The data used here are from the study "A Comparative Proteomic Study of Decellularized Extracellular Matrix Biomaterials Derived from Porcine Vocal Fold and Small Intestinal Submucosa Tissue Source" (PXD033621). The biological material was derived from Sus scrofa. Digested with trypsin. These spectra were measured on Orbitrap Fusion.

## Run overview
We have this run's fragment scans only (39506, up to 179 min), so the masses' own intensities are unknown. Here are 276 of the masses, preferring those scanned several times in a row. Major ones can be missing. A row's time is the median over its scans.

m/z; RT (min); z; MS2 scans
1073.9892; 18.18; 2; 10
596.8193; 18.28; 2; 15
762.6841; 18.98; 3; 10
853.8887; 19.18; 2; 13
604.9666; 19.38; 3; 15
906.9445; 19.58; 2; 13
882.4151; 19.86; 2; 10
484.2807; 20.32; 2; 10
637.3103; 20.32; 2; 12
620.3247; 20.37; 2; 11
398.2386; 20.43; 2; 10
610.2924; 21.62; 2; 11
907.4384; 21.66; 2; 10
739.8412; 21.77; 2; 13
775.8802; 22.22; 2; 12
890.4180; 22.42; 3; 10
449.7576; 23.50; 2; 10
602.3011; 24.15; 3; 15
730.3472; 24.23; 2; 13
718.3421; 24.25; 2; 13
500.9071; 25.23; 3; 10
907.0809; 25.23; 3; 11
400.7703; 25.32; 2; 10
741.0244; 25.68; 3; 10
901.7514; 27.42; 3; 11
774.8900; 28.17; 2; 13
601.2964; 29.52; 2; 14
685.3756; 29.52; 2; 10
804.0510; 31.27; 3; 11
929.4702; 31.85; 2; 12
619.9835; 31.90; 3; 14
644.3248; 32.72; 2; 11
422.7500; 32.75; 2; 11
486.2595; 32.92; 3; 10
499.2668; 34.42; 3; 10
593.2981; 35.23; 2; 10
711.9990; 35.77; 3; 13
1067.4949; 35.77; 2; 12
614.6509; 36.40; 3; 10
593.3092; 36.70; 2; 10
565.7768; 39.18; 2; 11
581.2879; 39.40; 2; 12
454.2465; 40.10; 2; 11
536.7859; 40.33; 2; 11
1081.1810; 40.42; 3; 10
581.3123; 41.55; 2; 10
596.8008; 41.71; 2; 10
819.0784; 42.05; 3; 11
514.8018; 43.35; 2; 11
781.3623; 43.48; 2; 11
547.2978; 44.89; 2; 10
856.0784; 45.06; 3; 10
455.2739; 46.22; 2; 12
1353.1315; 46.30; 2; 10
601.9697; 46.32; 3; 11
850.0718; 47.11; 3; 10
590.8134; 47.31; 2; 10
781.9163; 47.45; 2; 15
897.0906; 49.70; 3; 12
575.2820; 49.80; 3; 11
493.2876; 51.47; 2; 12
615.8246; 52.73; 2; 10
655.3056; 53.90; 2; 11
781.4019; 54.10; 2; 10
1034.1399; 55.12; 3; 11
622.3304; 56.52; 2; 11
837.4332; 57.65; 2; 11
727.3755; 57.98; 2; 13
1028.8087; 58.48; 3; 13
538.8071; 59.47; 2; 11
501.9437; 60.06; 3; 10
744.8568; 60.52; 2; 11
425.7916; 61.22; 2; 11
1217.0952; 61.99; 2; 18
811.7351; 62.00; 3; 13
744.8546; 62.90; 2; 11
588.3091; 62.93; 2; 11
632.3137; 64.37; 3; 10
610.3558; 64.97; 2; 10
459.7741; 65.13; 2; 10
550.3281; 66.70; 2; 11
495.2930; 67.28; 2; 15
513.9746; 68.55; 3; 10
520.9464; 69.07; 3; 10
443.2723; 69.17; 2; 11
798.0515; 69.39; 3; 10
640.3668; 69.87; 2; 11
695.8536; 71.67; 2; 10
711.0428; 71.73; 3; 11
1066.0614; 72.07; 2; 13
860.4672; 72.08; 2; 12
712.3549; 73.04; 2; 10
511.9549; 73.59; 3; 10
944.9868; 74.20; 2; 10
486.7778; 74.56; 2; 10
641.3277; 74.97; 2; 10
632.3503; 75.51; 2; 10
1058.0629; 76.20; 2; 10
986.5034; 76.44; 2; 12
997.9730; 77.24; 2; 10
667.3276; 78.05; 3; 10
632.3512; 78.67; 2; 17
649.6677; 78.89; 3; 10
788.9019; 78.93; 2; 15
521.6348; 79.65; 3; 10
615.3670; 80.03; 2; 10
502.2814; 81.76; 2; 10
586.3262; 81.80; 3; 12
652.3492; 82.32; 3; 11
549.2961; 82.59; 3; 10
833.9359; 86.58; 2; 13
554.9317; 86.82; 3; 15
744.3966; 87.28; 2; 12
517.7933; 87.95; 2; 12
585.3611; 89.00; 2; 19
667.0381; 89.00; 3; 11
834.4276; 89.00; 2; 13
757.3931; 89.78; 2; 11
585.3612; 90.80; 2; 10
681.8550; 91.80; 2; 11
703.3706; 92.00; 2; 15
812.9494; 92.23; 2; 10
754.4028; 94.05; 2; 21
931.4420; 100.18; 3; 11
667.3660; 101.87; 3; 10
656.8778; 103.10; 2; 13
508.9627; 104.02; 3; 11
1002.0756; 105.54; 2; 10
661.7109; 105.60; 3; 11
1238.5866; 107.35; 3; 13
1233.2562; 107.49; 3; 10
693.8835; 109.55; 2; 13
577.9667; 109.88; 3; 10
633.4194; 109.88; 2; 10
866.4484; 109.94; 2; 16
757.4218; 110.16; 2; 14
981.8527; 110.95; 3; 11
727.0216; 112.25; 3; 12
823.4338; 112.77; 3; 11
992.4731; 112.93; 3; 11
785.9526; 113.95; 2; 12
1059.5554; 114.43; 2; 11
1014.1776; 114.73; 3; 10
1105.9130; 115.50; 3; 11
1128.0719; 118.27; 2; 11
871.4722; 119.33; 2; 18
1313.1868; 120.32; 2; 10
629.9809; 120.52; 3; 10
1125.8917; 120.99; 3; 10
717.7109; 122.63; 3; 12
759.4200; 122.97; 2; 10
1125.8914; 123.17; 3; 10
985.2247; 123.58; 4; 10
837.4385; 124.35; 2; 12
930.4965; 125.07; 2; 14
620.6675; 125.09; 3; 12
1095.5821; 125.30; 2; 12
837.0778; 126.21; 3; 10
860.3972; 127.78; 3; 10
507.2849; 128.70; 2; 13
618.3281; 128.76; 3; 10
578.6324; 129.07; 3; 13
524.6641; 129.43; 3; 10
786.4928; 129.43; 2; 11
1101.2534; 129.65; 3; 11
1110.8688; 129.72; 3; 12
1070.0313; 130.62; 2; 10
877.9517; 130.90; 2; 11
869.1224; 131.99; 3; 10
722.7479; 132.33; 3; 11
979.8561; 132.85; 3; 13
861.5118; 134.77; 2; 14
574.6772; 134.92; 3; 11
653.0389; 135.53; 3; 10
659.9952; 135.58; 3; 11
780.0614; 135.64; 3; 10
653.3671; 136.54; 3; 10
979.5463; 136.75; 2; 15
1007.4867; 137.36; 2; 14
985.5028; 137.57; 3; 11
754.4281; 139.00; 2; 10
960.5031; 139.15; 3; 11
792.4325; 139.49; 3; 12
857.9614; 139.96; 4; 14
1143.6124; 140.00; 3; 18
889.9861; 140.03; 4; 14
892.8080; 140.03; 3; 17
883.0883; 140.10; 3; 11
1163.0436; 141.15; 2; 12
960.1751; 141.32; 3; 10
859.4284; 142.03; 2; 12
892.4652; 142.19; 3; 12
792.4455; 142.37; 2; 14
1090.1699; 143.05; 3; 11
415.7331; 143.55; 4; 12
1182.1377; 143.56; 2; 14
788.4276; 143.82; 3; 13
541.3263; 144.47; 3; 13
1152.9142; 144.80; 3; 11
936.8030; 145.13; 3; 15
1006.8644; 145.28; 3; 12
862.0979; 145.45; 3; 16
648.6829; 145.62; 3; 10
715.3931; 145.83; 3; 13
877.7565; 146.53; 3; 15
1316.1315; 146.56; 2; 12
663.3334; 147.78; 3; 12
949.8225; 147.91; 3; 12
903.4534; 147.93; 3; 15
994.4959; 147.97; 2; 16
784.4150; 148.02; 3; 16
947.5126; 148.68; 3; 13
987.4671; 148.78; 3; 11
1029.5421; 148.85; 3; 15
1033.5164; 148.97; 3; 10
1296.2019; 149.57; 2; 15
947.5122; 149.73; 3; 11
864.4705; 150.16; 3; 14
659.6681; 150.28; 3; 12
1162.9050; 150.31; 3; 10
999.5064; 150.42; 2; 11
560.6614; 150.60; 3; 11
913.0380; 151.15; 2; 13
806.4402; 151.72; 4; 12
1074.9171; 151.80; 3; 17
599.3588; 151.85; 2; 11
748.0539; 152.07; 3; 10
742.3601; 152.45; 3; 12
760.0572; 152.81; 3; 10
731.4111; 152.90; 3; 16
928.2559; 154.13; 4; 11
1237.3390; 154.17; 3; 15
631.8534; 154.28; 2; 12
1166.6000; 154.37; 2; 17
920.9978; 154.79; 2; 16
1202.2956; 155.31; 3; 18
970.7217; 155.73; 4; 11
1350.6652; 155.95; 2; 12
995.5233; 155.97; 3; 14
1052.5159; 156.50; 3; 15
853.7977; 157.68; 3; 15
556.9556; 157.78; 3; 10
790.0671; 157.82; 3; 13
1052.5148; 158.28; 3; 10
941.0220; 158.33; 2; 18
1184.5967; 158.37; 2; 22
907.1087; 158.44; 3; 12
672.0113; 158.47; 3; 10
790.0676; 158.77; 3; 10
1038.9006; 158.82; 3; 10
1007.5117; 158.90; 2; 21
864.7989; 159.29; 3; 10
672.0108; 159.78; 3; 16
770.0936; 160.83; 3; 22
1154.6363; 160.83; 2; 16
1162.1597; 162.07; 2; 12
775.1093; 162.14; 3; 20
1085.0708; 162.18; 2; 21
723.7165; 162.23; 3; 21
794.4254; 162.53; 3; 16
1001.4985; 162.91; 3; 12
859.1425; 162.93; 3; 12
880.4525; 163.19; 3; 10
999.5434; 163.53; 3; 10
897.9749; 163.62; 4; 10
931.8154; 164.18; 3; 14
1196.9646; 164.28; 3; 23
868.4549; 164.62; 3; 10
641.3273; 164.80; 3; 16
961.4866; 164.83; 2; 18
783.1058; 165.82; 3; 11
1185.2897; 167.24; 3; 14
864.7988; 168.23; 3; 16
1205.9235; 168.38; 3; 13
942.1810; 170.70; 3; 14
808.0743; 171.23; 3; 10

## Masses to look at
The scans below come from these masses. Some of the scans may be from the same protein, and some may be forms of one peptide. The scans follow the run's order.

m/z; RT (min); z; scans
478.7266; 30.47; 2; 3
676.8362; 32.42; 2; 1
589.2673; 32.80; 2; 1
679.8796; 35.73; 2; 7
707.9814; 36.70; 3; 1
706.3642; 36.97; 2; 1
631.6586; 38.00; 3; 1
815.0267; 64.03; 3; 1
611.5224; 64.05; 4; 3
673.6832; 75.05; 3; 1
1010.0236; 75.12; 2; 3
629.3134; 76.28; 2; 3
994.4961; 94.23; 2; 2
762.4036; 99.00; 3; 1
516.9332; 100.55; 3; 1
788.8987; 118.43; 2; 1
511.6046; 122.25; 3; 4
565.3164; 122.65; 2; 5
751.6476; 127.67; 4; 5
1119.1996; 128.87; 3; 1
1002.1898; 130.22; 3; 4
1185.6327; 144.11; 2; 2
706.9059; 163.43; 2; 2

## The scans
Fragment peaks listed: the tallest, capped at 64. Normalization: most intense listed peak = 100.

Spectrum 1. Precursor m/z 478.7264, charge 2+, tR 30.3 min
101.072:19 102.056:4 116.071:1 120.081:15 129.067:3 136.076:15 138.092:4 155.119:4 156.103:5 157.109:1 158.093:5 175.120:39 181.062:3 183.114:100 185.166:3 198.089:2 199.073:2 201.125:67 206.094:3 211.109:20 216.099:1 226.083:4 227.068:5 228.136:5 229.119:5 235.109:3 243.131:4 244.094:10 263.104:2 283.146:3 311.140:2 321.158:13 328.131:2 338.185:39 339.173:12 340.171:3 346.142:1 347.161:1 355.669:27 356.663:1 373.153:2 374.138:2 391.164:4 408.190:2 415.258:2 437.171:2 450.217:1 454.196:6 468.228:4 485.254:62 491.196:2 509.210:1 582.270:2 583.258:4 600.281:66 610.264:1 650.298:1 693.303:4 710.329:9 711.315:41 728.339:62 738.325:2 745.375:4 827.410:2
Plausible peptides:
1. EVQDFYR, 0.99
Source protein: CD9 antigen (CD9, Q8WMQ3)
Peak assignments: y1 at 175.12, y2 at 338.19, y3 at 485.25, y4 at 600.28, y5 at 728.34, y6 at 827.41, b2 at 229.12, y1-H2O at 157.11, y1-NH3 at 158.09, y2-NH3 at 321.16, y3-NH3 at 468.23, y4-H2O at 582.27, y4-NH3 at 583.26, y5-H2O at 710.33, y5-NH3 at 711.32, y5-H2O 2+ at 355.67, b2-H2O at 211.11, b4-H2O at 454.20, a1 at 102.06, a2 at 201.13, int. QD-CO at 216.10, int. VQ at 228.14, int. DF-CO at 235.11, int. QD at 244.09, int. DF at 263.10, int. FY-CO at 283.15, int. FY at 311.14, int. QDF at 391.16, immonium Q at 101.07, immonium F at 120.08, immonium Y at 136.08

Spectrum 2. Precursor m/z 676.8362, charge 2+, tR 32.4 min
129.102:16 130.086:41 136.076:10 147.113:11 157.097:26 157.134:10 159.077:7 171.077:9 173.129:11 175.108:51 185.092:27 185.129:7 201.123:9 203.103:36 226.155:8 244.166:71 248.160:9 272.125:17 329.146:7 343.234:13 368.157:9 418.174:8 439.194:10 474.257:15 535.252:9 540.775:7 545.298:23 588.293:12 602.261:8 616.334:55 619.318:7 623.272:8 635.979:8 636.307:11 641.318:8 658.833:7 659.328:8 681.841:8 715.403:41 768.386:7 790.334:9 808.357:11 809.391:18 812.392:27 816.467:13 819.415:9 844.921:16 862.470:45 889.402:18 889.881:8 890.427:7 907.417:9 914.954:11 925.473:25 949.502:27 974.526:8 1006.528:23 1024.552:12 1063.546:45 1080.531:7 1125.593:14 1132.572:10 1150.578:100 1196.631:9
Plausible peptides:
1. TTSGGSFVASDVPK, 0.99
Source protein: a variant or close relative of Calcium-activated chloride channel regulator 1 (CLCA1, Q9TUB5)
Peak assignments: y1 at 147.11, y2 at 244.17, y3 at 343.23, y5 at 545.30, y6 at 616.33, y7 at 715.40, y8 at 862.47, y9 at 949.50, y10 at 1006.53, y11 at 1063.55, y12 at 1150.58, b2 at 203.10, y1-H2O at 129.10, y1-NH3 at 130.09, y2-H2O at 226.16, y12-H2O at 1132.57, b2-H2O at 185.09, b3-H2O at 272.13, b4-H2O at 329.15, a2 at 175.11, int. AS at 159.08

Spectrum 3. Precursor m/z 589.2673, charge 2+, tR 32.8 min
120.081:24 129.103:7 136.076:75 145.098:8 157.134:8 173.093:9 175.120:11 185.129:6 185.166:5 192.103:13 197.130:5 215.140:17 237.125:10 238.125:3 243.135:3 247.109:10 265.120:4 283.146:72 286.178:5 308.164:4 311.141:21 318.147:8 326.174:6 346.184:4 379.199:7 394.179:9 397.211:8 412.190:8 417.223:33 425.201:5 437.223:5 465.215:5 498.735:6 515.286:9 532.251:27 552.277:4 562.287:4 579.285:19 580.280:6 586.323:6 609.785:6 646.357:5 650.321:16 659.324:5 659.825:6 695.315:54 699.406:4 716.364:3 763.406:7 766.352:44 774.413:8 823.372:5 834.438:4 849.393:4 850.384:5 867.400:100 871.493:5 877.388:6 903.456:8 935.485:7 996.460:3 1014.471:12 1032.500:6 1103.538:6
Plausible peptides:
1. YFTAYDANGR, 0.99
Source protein: Calcium-activated chloride channel regulator 1 (CLCA1, Q9TUB5)
Peak assignments: y1 at 175.12, y3 at 346.18, y4 at 417.22, y5 at 532.25, y6 at 695.32, y7 at 766.35, y8 at 867.40, y9 at 1014.47, b2 at 311.14, b3 at 412.19, y8-H2O at 849.39, y8-H2O 2+ at 425.20, y9-H2O at 996.46, y9-H2O 2+ at 498.74, b3-H2O at 394.18, b4-H2O at 465.22, a2 at 283.15, int. TA-CO at 145.10, int. TA at 173.09, immonium F at 120.08, immonium Y at 136.08
Apparently also in the isolation window: YTALVDAEEQEDVKR [z=3] - b2 at 265.12, y5 at 646.36, y6 at 774.41, y7 at 903.46, y8 at 1032.50, y9 at 1103.54

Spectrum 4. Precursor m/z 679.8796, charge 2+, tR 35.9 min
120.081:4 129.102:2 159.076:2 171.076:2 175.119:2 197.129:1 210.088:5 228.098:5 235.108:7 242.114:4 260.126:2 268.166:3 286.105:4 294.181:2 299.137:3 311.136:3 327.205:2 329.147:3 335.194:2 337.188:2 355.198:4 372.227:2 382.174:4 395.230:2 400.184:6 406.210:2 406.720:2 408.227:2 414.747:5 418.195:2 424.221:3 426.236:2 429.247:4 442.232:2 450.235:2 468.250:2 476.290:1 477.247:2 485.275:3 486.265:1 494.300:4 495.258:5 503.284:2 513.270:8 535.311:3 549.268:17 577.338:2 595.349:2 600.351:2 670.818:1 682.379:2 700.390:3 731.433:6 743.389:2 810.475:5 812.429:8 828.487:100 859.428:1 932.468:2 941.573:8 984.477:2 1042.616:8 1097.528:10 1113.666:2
Plausible peptides:
1. ASSATLPPVTVTSK, 0.99
Source protein: a variant or close relative of Calcium-activated chloride channel regulator 1 (CLCA1, Q9TUB5)
Peak assignments: y3 at 335.19, y5 at 535.31, y7 at 731.43, y8 at 828.49, y8 2+ at 414.75, y9 at 941.57, y10 at 1042.62, y11 at 1113.67, b2 at 159.08, b5 at 418.20, y1-H2O at 129.10, y8-H2O at 810.48, b3-H2O at 228.10, b4-H2O at 299.14, b5-H2O at 400.18, b6-H2O at 513.27, int. PV at 197.13, int. SAT-H2O at 242.11, int. SAT at 260.13, int. PPV at 294.18, int. PPVT at 395.23, int. PPVTV at 494.30, int. PPVTVT at 595.35

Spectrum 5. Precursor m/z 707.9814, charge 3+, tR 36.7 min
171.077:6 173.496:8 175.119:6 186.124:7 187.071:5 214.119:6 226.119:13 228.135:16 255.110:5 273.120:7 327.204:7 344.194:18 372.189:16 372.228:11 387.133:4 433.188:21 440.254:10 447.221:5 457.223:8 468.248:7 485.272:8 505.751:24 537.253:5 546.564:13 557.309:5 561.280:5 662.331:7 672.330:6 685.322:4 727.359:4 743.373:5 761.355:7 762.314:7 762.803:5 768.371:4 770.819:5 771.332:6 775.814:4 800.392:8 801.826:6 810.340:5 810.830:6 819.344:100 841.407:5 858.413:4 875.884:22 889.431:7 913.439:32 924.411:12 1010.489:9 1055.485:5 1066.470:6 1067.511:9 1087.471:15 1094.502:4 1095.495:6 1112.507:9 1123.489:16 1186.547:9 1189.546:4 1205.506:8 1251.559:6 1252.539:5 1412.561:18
Plausible peptides:
1. GTNVLPQC[+58.0055]QGGSC[+58.0055]VTKPC[+58.0055]R, 0.99
Source protein: Calcium-activated chloride channel regulator 1 (CLCA1, Q9TUB5)
Peak assignments: y1 at 175.12, y3 at 433.19, y4 at 561.28, y5 at 662.33, y9 at 1066.47, y10 at 1123.49, y11 at 1251.56, y12 at 1412.56, y13 2+ at 770.82, y14 2+ at 819.34, y15 2+ at 875.88, b3 at 273.12, b4 at 372.19, b5 at 485.27, y14-H2O 2+ at 810.34, y14-NH3 2+ at 810.83, b3-H2O at 255.11, b5-NH3 at 468.25, b11-H2O at 1095.50, a4 at 344.19, int. NV-CO at 186.12, int. NV at 214.12, int. PQ at 226.12, int. NVL at 327.20, int. PQC[+58.0055] at 387.13

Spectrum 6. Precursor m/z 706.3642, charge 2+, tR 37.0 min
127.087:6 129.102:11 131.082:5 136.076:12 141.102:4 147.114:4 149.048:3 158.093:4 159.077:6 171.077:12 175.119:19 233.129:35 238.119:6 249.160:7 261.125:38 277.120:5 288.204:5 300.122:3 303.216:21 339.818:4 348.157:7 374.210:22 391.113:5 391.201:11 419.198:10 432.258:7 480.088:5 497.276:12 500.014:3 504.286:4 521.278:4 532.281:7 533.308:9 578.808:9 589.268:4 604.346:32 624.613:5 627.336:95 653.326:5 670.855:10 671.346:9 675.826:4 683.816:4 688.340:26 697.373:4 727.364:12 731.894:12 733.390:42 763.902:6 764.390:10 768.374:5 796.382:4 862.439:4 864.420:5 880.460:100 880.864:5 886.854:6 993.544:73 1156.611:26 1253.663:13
Plausible peptides:
1. ASPYLFEATEKR, 0.99
Source protein: Calcium-activated chloride channel regulator 1 (CLCA1, Q9TUB5)
Peak assignments: y1 at 175.12, y2 at 303.22, y3 at 432.26, y4 at 533.31, y5 at 604.35, y6 at 733.39, y7 at 880.46, y8 at 993.54, y8 2+ at 497.28, y9 at 1156.61, y9 2+ at 578.81, y10 at 1253.66, y10 2+ at 627.34, y11 2+ at 670.86, b2 at 159.08, b4 at 419.20, b5 at 532.28, y1-NH3 at 158.09, b3-H2O at 238.12, a2 at 131.08, a4 at 391.20, a5 at 504.29, int. PY-CO at 233.13, int. PY at 261.13, int. FE at 277.12, int. SPY at 348.16, int. PYL at 374.21, int. PYLF at 521.28, immonium Y at 136.08

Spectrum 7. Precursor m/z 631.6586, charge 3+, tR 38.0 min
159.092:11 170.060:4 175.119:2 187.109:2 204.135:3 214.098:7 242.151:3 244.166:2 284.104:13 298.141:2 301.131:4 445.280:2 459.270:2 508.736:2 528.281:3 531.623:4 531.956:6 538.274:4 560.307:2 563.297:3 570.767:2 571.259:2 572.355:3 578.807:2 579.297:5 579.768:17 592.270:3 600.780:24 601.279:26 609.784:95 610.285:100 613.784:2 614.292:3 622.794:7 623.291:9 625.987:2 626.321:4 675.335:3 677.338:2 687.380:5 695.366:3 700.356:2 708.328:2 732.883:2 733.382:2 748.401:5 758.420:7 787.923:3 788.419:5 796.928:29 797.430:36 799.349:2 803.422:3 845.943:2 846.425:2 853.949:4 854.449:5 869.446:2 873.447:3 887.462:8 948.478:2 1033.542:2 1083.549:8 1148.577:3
Plausible peptides:
1. WNPPRPDINKDDLQGK, 0.99
Source protein: Calcium-activated chloride channel regulator 1 (CLCA1, Q9TUB5)
Peak assignments: y2 at 204.14, y4 at 445.28, y5 at 560.31, y6 at 675.34, y14 2+ at 796.93, y14 3+ at 531.62, y15 2+ at 853.95, b2 at 301.13, b6 at 748.40, y2-NH3 at 187.11, y14-H2O 2+ at 787.92, y14-NH3 2+ at 788.42, b2-NH3 at 284.10, prec-NH3 3+ at 625.99, immonium W at 159.09, y14 3+ isotope at 531.96, prec-NH3 3+ isotope at 626.32, y14 2+ isotope at 797.43, y15 2+ isotope at 854.45

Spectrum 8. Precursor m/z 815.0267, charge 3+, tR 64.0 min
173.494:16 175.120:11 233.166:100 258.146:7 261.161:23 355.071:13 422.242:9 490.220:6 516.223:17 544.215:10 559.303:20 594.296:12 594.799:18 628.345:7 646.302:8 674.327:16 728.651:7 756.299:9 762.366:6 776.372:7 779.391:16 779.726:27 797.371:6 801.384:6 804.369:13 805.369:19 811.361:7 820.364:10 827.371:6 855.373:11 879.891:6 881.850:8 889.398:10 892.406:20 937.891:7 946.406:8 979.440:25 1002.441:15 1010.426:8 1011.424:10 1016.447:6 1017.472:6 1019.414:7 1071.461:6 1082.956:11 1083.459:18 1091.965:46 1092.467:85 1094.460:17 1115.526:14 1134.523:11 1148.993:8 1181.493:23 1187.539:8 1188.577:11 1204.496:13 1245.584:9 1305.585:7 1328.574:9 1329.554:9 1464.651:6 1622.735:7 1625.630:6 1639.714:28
Plausible peptides:
1. FIYENHPDVFSDSSMDHFQK, 0.99
Source protein: Myozenin-1 (MYOZ1, Q4PS85)
Peak assignments: y3 at 422.24, y4 at 559.30, y5 at 674.33, y6 at 805.37, y7 at 892.41, y8 at 979.44, y8 2+ at 490.22, y9 at 1094.46, y10 at 1181.49, y11 at 1328.57, y14 at 1639.71, y14 2+ at 820.36, y17 2+ at 1010.43, y18 2+ at 1091.97, b2 at 261.16, b6 at 804.37, b8 at 1016.45, b9 at 1115.53, b12 at 1464.65, b17 2+ at 1011.42, b19 2+ at 1148.99, y2-NH3 at 258.15, y14-H2O 2+ at 811.36, y15-H2O 2+ at 879.89, y18-H2O 2+ at 1082.96, y18-NH3 2+ at 1083.46, a2 at 233.17, a6 at 776.37, int. YENH at 544.22, y18 2+ isotope at 1092.47

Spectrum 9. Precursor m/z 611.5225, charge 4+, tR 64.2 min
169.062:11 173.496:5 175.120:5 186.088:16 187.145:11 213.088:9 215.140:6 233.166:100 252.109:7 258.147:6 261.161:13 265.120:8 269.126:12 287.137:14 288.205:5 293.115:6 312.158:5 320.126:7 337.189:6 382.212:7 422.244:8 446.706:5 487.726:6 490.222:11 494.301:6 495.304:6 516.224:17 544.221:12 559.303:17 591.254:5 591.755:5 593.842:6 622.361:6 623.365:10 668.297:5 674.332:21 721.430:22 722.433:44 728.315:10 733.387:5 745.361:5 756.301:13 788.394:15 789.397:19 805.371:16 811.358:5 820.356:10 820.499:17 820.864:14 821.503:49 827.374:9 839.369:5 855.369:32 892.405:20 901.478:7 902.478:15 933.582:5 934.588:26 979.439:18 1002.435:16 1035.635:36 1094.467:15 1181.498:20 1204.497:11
Same neutral mass as scan 8, in a different charge state and at about the same time. Shared peaks include that scan's y5, y6, y7, y8, y8 2+, y9, y10 and y14 2+.
Plausible peptides:
1. FIYENHPDVFSDSSMDHFQK, 0.99
Source protein: Myozenin-1 (MYOZ1, Q4PS85)
Peak assignments: y3 at 422.24, y4 at 559.30, y5 at 674.33, y6 at 805.37, y6 3+ at 269.13, y7 at 892.41, y7 2+ at 446.71, y8 at 979.44, y8 2+ at 490.22, y9 at 1094.47, y10 at 1181.50, y10 2+ at 591.25, y14 2+ at 820.36, y18 3+ at 728.32, b2 at 261.16, y2-NH3 at 258.15, b14-NH3 2+ at 811.36, a2 at 233.17, int. PDV at 312.16, int. YENH at 544.22, y10 2+ isotope at 591.76, y14 2+ isotope at 820.86
Apparently also in the isolation window: GQTLVVQFTVK [z=2] - b2 at 186.09, b3 at 287.14, y4 at 494.30, y5 at 622.36, y6 at 721.43, y7 at 820.50, y8 at 933.58

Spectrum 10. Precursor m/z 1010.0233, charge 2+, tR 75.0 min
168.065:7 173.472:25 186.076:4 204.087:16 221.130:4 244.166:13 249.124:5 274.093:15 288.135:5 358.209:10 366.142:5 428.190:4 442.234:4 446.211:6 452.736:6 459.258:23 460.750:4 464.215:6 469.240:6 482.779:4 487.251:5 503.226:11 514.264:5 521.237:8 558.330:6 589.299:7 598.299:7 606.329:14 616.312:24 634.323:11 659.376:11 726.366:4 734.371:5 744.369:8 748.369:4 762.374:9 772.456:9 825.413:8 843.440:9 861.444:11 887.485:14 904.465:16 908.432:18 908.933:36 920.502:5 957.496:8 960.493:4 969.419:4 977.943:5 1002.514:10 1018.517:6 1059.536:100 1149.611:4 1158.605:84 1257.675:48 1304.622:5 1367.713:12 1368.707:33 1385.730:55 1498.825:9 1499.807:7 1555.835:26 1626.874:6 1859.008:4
Plausible peptides:
1. FTGSAGIQVVGDDLTVTNPK, 0.99
Source protein: phosphopyruvate hydratase (A0A4X1W2Q8)
Peak assignments: y2 at 244.17, y3 at 358.21, y4 at 459.26, y5 at 558.33, y6 at 659.38, y7 at 772.46, y8 at 887.49, y9 at 1002.51, y10 at 1059.54, y11 at 1158.61, y12 at 1257.68, y13 at 1385.73, y14 at 1498.83, y15 at 1555.84, y16 at 1626.87, b2 at 249.12, b5 at 464.22, b6 at 521.24, b7 at 634.32, b8 at 762.37, b9 at 861.44, y4-NH3 at 442.23, y13-H2O at 1367.71, y13-NH3 at 1368.71, b3-H2O at 288.14, b6-H2O at 503.23, b7-H2O at 616.31, b8-H2O at 744.37, b9-H2O at 843.44, a2 at 221.13, a7 at 606.33

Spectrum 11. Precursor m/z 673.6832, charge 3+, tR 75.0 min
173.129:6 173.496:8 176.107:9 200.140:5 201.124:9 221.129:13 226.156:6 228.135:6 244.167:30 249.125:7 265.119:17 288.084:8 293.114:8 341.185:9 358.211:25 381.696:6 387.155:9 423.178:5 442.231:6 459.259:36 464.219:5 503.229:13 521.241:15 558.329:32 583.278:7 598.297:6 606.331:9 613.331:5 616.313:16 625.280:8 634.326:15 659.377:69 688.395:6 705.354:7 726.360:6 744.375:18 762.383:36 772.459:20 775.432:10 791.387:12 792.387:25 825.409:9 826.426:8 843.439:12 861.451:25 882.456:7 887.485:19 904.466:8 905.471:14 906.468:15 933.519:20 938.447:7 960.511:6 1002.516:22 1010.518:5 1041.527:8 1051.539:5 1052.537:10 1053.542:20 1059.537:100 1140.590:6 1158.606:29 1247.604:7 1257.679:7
Same neutral mass as scan 10, at another charge and at about the same time. Recurring here: that scan's y5, y6, y7, y8, y9, y10, y11 and y12.
Plausible peptides:
1. FTGSAGIQVVGDDLTVTNPK, 0.99
Source protein: phosphopyruvate hydratase (A0A4X1W2Q8)
Peak assignments: y2 at 244.17, y3 at 358.21, y4 at 459.26, y5 at 558.33, y6 at 659.38, y7 at 772.46, y8 at 887.49, y9 at 1002.52, y10 at 1059.54, y11 at 1158.61, y12 at 1257.68, b2 at 249.13, b5 at 464.22, b6 at 521.24, b7 at 634.33, b8 at 762.38, b9 at 861.45, b10 at 960.51, b13 at 1247.60, y2-H2O at 226.16, y3-NH3 at 341.19, y4-NH3 at 442.23, y10-H2O at 1041.53, y11-H2O at 1140.59, b6-H2O at 503.23, b7-H2O at 616.31, b8-H2O at 744.38, b9-H2O at 843.44, a2 at 221.13, a7 at 606.33, int. TV-CO at 173.13, int. QV-CO at 200.14, int. TV at 201.12, int. QV at 228.14, int. GDD at 288.08, int. VGDD at 387.16

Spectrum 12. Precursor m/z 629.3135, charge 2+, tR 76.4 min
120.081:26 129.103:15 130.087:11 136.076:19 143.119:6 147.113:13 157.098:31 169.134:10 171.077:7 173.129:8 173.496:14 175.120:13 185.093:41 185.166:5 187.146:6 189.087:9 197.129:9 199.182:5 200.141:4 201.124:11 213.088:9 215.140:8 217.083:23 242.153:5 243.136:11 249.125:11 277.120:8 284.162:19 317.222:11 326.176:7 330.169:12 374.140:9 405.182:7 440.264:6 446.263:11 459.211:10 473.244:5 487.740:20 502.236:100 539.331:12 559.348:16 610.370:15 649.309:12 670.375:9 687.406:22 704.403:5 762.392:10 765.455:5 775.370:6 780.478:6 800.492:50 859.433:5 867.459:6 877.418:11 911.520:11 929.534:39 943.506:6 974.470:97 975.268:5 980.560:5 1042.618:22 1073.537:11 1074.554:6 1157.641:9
Plausible peptides:
1. SPVPDLFPPC[+58.0055]K, 0.99
Source protein: a variant or close relative of Calcium-activated chloride channel regulator 1 (CLCA1, Q9TUB5)
Peak assignments: y1 at 147.11, y3 at 405.18, y4 at 502.24, y5 at 649.31, y6 at 762.39, y7 at 877.42, y8 at 974.47, y8 2+ at 487.74, y9 at 1073.54, b2 at 185.09, b3 at 284.16, y1-H2O at 129.10, y1-NH3 at 130.09, a2 at 157.10, int. PV-CO at 169.13, int. PV at 197.13, int. PD at 213.09, int. PDLF at 473.24, immonium F at 120.08
Apparently also in the isolation window: TDLELQIEGLK [z=2] - b2 at 217.08, y3 at 317.22, b3 at 330.17, y4 at 446.26, b4 at 459.21, y5 at 559.35, y6 at 687.41, y7 at 800.49, y8 at 929.53, y9 at 1042.62, y10 at 1157.64

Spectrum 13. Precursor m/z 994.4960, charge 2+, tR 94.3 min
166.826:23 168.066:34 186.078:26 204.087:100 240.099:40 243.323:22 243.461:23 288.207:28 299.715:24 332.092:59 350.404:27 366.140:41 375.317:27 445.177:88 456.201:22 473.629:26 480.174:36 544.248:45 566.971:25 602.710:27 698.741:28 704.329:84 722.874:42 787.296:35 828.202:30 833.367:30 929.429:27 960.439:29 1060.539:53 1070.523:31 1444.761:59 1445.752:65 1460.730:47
Plausible peptides:
1. [+42.0106]-AC[+58.0055]GLVASNLNLKPGEC[+58.0055]LK, 0.90
Source protein: Galectin-1 (LGALS1, Q49I35)
Peak assignments: y6 at 704.33, y13 at 1444.76, y13 2+ at 722.87, b3 at 332.09, b4 at 445.18, b5 at 544.25, b9 at 929.43

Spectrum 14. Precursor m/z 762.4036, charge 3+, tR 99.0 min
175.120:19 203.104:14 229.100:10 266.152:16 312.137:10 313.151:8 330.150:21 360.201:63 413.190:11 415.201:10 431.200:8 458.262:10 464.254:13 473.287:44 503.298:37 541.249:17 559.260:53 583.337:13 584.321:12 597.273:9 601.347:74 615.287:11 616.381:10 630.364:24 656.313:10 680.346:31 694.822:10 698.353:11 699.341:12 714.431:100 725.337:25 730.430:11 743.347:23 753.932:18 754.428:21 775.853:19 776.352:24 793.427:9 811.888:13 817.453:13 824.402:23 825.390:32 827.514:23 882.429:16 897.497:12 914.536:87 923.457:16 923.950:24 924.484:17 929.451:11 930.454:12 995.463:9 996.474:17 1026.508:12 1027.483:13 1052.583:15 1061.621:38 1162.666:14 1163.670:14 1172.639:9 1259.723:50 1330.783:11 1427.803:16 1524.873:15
Plausible peptides:
1. TTPMTTQPPAPTFSLLQIGQR, 0.99
Source protein: Calcium-activated chloride channel regulator 1 (CLCA1, Q9TUB5)
Peak assignments: y1 at 175.12, y3 at 360.20, y4 at 473.29, y5 at 601.35, y6 at 714.43, y7 at 827.51, y8 at 914.54, y9 at 1061.62, y10 at 1162.67, y11 at 1259.72, y11 2+ at 630.36, y13 at 1427.80, y14 at 1524.87, b2 at 203.10, b4 at 431.20, b10 at 1026.51, y5-NH3 at 584.32, y14-H2O 2+ at 753.93, y14-NH3 2+ at 754.43, b4-H2O at 413.19, b6-H2O at 615.29, b7-H2O at 743.35, int. PM at 229.10, int. PPA at 266.15, int. TPM-H2O at 312.14, int. TPM at 330.15, int. PPAPT at 464.25, int. PMTTQ at 559.26, int. PMTTQP at 656.31, y10 isotope at 1163.67

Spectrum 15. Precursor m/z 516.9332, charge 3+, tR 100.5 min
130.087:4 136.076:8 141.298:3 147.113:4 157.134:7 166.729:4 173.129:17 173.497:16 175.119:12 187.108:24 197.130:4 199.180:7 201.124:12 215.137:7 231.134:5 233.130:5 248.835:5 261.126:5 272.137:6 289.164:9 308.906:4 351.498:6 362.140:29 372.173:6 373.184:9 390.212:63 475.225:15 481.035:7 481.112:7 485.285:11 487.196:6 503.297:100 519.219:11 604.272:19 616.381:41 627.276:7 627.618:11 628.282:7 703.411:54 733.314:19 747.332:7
Plausible peptides:
1. DVM[+15.9949]LEELSLLTNR, 0.90
Source protein: Myozenin-1 (MYOZ1, Q4PS85)
Peak assignments: y1 at 175.12, y2 at 289.16, y3 at 390.21, y4 at 503.30, y5 at 616.38, y6 at 703.41, b3 at 362.14, b4 at 475.23, b5 at 604.27, b6 at 733.31, y2-NH3 at 272.14, y3-NH3 at 373.18, y4-H2O at 485.29, a2 at 187.11, int. LS-CO at 173.13, int. LS at 201.12, int. M[+15.9949]L at 261.13

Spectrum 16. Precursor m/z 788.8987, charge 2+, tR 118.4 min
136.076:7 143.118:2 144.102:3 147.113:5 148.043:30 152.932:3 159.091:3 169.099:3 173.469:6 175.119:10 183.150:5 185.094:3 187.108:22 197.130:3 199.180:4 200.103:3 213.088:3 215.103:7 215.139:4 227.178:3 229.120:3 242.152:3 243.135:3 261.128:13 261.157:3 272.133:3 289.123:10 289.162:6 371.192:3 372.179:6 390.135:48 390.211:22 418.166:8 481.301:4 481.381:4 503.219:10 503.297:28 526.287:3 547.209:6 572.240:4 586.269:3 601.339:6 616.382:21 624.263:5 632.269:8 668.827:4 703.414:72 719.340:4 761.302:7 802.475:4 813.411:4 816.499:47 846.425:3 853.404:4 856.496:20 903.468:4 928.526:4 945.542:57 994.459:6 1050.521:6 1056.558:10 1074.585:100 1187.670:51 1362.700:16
Against scan 15, the neutral mass is about 28.01 Da heavier. Recurring here: that scan's y1, y2, y3, y4, y5 and y6. Moved by the same mass: that scan's b3 to 390.14, b4 to 503.22, b5 to 632.27, b6 to 761.30.
Plausible peptides:
1. [+27.9949]-DVM[+15.9949]LEELSLLTNR, 0.90
Source protein: Myozenin-1 (MYOZ1, Q4PS85)
Peak assignments: y1 at 175.12, y2 at 289.16, y3 at 390.21, y4 at 503.30, y5 at 616.38, y6 at 703.41, y7 at 816.50, y8 at 945.54, y9 at 1074.59, y10 at 1187.67, b3 at 390.14, b4 at 503.22, b5 at 632.27, b6 at 761.30, y2-NH3 at 272.13, a2 at 215.10, int. LT-H2O at 197.13, int. LL-CO at 199.18, int. LT at 215.14, int. LL at 227.18, int. LE at 243.14, int. M[+15.9949]L at 261.13, int. LEE at 372.18

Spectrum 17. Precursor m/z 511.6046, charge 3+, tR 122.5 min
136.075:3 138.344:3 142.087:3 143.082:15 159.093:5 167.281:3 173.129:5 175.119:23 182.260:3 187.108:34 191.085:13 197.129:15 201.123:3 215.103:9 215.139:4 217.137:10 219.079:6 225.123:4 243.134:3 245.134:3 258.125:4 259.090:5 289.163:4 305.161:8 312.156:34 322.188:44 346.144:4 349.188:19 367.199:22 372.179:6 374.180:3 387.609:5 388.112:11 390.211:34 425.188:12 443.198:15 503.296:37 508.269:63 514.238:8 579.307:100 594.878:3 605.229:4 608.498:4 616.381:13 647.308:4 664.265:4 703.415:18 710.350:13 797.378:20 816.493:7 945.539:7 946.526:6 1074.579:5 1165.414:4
Relative to scan 15, the neutral mass is about 15.99 Da lighter. Shared peaks include that scan's y1, y2, y3, y4, y5 and y6.
Plausible peptides:
1. DVMLEELSLLTNR, 0.99
Source protein: Myozenin-1 (MYOZ1, Q4PS85)
Peak assignments: y1 at 175.12, y2 at 289.16, y3 at 390.21, y4 at 503.30, y5 at 616.38, y6 at 703.42, y7 at 816.49, y8 at 945.54, y9 at 1074.58, b2 at 215.10, b3 at 346.14, a2 at 187.11, int. LEE at 372.18

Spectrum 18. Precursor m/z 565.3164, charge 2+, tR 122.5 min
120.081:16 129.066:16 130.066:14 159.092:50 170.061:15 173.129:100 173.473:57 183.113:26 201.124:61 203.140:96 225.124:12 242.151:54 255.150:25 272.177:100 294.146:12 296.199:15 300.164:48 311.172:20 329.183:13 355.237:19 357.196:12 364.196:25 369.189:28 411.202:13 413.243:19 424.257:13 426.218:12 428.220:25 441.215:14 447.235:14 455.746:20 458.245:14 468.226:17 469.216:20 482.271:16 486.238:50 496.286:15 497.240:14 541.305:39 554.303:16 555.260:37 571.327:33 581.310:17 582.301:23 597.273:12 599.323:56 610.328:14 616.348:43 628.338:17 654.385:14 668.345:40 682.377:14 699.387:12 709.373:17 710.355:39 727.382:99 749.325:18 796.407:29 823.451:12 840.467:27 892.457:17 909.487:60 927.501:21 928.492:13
Plausible peptides:
1. WLGELQLSIA, 0.99
Source protein: Calcium-activated chloride channel regulator 1 (CLCA1, Q9TUB5)
Peak assignments: y2 at 203.14, b3 at 357.20, b4 at 486.24, b5 at 599.32, b6 at 727.38, b7 at 840.47, b8 at 927.50, b4-H2O at 468.23, b5-H2O at 581.31, b6-H2O at 709.37, b6-NH3 at 710.36, b8-H2O at 909.49, a2 at 272.18, a4 at 458.25, a5 at 571.33, a6 at 699.39, int. QLS-H2O at 311.17, int. QLS at 329.18, int. LQL at 355.24, int. LGEL at 413.24, int. GELQ at 428.22, immonium W at 159.09

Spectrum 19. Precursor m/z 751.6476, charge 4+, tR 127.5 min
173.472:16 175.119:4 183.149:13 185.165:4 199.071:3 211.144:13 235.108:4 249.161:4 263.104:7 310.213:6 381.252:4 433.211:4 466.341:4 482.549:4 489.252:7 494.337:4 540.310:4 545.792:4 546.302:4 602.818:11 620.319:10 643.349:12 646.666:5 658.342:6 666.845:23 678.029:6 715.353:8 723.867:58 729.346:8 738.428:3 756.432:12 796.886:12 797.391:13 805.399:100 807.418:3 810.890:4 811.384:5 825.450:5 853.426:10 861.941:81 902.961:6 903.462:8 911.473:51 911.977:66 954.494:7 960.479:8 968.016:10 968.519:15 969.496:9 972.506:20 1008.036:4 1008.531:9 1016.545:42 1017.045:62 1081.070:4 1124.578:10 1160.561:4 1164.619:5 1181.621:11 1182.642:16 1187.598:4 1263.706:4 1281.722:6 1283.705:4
Plausible peptides:
1. FDLGPLLSEPLVLYNQNLSNRPSFNR, 0.99
Source protein: Myozenin-1 (MYOZ1, Q4PS85)
Peak assignments: y1 at 175.12, y5 at 620.32, y8 2+ at 489.25, y9 2+ at 545.79, y10 2+ at 602.82, y11 2+ at 666.85, y12 2+ at 723.87, y13 2+ at 805.40, y14 2+ at 861.94, y15 2+ at 911.47, y16 2+ at 968.02, y17 2+ at 1016.55, y17 3+ at 678.03, y18 2+ at 1081.07, y19 2+ at 1124.58, y21 3+ at 825.45, b2 at 263.10, b4 at 433.21, b6 at 643.35, b7 at 756.43, b9 at 972.51, b11 at 1182.64, b12 at 1281.72, y8-NH3 at 960.48, y10-NH3 at 1187.60, y12-NH3 2+ at 715.35, y13-NH3 2+ at 796.89, y14-NH3 2+ at 853.43, y15-NH3 2+ at 902.96, y17-NH3 2+ at 1008.04, b7-H2O at 738.43, b9-H2O at 954.49, b12-H2O at 1263.71, a2 at 235.11, int. PL-CO at 183.15, int. PL at 211.14, int. PLV at 310.21, int. LGPL at 381.25, y13-NH3 2+ isotope at 797.39, y15-NH3 2+ isotope at 903.46, y15 2+ isotope at 911.98, y16 2+ isotope at 968.52, y17-NH3 2+ isotope at 1008.53, y17 2+ isotope at 1017.05

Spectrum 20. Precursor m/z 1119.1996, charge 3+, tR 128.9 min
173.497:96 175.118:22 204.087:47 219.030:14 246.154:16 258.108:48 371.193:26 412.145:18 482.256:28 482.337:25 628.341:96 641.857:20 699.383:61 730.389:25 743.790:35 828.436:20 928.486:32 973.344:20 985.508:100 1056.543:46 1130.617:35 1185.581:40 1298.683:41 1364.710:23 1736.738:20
Plausible peptides:
1. EAGGDEIDWGDDATALQITVLEAGTQAPEGVAR, 0.90
Source protein: CDK5 regulatory subunit associated protein 3 (CDK5RAP3, A0A8W4FHR0)
Peak assignments: y1 at 175.12, y2 at 246.15, y6 at 628.34, y7 at 699.38, y9 at 928.49, y10 at 985.51, y11 at 1056.54, y12 at 1185.58, y13 at 1298.68, b3 at 258.11, b5-H2O at 412.15, int. LEAG at 371.19

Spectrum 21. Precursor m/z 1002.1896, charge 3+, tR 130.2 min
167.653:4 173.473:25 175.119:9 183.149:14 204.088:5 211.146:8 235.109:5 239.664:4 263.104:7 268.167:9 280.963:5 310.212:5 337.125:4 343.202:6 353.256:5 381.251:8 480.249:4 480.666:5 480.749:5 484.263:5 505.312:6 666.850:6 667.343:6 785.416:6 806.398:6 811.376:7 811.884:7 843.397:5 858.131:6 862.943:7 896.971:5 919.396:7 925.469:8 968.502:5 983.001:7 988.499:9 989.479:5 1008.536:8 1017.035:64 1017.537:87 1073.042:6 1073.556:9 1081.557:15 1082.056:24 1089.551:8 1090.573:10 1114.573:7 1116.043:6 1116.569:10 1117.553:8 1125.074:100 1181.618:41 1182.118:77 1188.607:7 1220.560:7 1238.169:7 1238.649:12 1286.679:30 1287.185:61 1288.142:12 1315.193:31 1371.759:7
Plausible peptides:
1. FDLGPLLSEPLVLYN[+0.9840]QNLSNRPSFNR, 0.40
2. FDLGPLLSEPLVLYNQN[+0.9840]LSNRPSFNR, 0.30
3. FDLGPLLSEPLVLYNQ[+0.9840]NLSNRPSFNR, 0.05
4. FDLGPLLSEPLVLYNQNLSN[+0.9840]RPSFNR, 0.05
5. another sequence or form, 0.20
The peaks do not settle the modification site.
Source protein: Myozenin-1 (MYOZ1, Q4PS85), if the peptide is right
Peak assignments (best match): y1 at 175.12, y9 at 1090.57, y11 2+ at 666.85, y16 2+ at 968.50, y17 2+ at 1017.04, y18 2+ at 1081.56, y19 2+ at 1125.07, y20 2+ at 1181.62, y21 2+ at 1238.17, y22 2+ at 1286.68, y23 2+ at 1315.19, b2 at 263.10, y8-H2O 2+ at 480.25, y9-NH3 at 1073.56, y17-NH3 2+ at 1008.54, y18-NH3 2+ at 1073.04, y19-NH3 2+ at 1116.57, a2 at 235.11, int. PL-CO at 183.15, int. PL at 211.15, int. LGP at 268.17, int. PLV at 310.21, int. LGPL at 381.25, y17 2+ isotope at 1017.54, y18 2+ isotope at 1082.06, y20 2+ isotope at 1182.12, y22 2+ isotope at 1287.19

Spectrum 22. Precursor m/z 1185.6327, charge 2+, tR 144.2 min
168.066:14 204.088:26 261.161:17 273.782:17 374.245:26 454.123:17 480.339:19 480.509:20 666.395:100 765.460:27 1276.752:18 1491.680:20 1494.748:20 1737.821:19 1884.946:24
Plausible peptides:
1. LLFLFLEDNELEEVPSPLPR, 0.60
2. another sequence or form, 0.40
Source protein: Keratocan (A0A8D0XMK2), if the peptide is right
Peak assignments: y6 at 666.40, y7 at 765.46, y13 at 1494.75, b3 at 374.25, int. LF at 261.16

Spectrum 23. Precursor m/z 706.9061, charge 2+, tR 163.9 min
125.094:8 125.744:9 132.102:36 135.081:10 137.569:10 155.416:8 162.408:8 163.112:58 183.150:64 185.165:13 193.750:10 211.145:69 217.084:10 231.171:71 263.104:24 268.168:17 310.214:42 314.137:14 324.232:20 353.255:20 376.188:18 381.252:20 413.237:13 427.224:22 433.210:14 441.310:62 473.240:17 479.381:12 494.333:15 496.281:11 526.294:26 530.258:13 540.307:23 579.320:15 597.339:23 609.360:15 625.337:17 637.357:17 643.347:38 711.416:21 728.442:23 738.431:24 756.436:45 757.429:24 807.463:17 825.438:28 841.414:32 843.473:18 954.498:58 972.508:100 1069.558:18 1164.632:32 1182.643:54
Relative to scan 19, the neutral mass is about 1590.76 Da lighter. The peaks in common include that scan's b2, b4, b6, b7, b9 and b11.
Plausible peptides:
1. FDLGPLLSEPLVL, 0.99
Source protein: Myozenin-1 (MYOZ1, Q4PS85)
Peak assignments: y1 at 132.10, y2 at 231.17, y4 at 441.31, b2 at 263.10, b3 at 376.19, b4 at 433.21, b5 at 530.26, b6 at 643.35, b7 at 756.44, b8 at 843.47, b9 at 972.51, b10 at 1069.56, b11 at 1182.64, b6-H2O at 625.34, b9-H2O at 954.50, b11-H2O at 1164.63, a7 at 728.44, int. PL-CO at 183.15, int. PL at 211.15, int. SE at 217.08, int. LGP at 268.17, int. PLV at 310.21, int. SEP at 314.14, int. PLL at 324.23, int. LGPL at 381.25, int. PLLSE at 540.31, int. PLLSEP at 637.36

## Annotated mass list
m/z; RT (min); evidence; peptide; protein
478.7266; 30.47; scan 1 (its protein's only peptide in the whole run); EVQDFYR; CD9 (rests on one peptide)
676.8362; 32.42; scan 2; TTSGGSFVASDVPK; a variant or close relative of CLCA1
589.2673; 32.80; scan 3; YFTAYDANGR; CLCA1
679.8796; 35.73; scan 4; ASSATLPPVTVTSK; a variant or close relative of CLCA1
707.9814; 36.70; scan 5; GTNVLPQC[+58.0055]QGGSC[+58.0055]VTKPC[+58.0055]R; CLCA1
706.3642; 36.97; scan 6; ASPYLFEATEKR; CLCA1
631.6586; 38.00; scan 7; WNPPRPDINKDDLQGK; CLCA1
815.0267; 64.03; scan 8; FIYENHPDVFSDSSMDHFQK; MYOZ1
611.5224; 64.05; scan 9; FIYENHPDVFSDSSMDHFQK; MYOZ1
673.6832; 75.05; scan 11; FTGSAGIQVVGDDLTVTNPK; phosphopyruvate hydratase (A0A4X1W2Q8)
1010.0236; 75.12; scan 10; FTGSAGIQVVGDDLTVTNPK; phosphopyruvate hydratase (A0A4X1W2Q8)
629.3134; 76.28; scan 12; SPVPDLFPPC[+58.0055]K; a variant or close relative of CLCA1
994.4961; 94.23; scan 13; [+42.0106]-AC[+58.0055]GLVASNLNLKPGEC[+58.0055]LK; LGALS1
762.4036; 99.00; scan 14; TTPMTTQPPAPTFSLLQIGQR; CLCA1
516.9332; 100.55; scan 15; DVM[+15.9949]LEELSLLTNR; MYOZ1
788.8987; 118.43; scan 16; [+27.9949]-DVM[+15.9949]LEELSLLTNR; MYOZ1
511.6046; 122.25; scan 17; DVMLEELSLLTNR; MYOZ1
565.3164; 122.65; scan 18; WLGELQLSIA; CLCA1
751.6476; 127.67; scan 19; FDLGPLLSEPLVLYNQNLSNRPSFNR; MYOZ1
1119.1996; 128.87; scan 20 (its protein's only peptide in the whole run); EAGGDEIDWGDDATALQITVLEAGTQAPEGVAR; CDK5RAP3 (rests on one peptide)
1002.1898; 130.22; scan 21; FDLGPLLSEPLVLYN[+0.9840]QNLSNRPSFNR (only a guess); MYOZ1, if the peptide is right
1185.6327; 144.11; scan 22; LLFLFLEDNELEEVPSPLPR (uncertain); Keratocan (A0A8D0XMK2), if the peptide is right
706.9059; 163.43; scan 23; FDLGPLLSEPLVL; MYOZ1

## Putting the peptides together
- Scans 2, 3, 4, 5, 6, 7, 12, 14 and 18: 9 peptides of Calcium-activated chloride channel regulator 1 (CLCA1, Q9TUB5) or of its close relatives.
- Scans 8, 9, 15, 16, 17, 19 and 23: 4 peptides of Myozenin-1 (MYOZ1, Q4PS85). These scans cover residues 43-55, 70-89 and 244-269 of its 298 residues. Scan 21 may belong here too.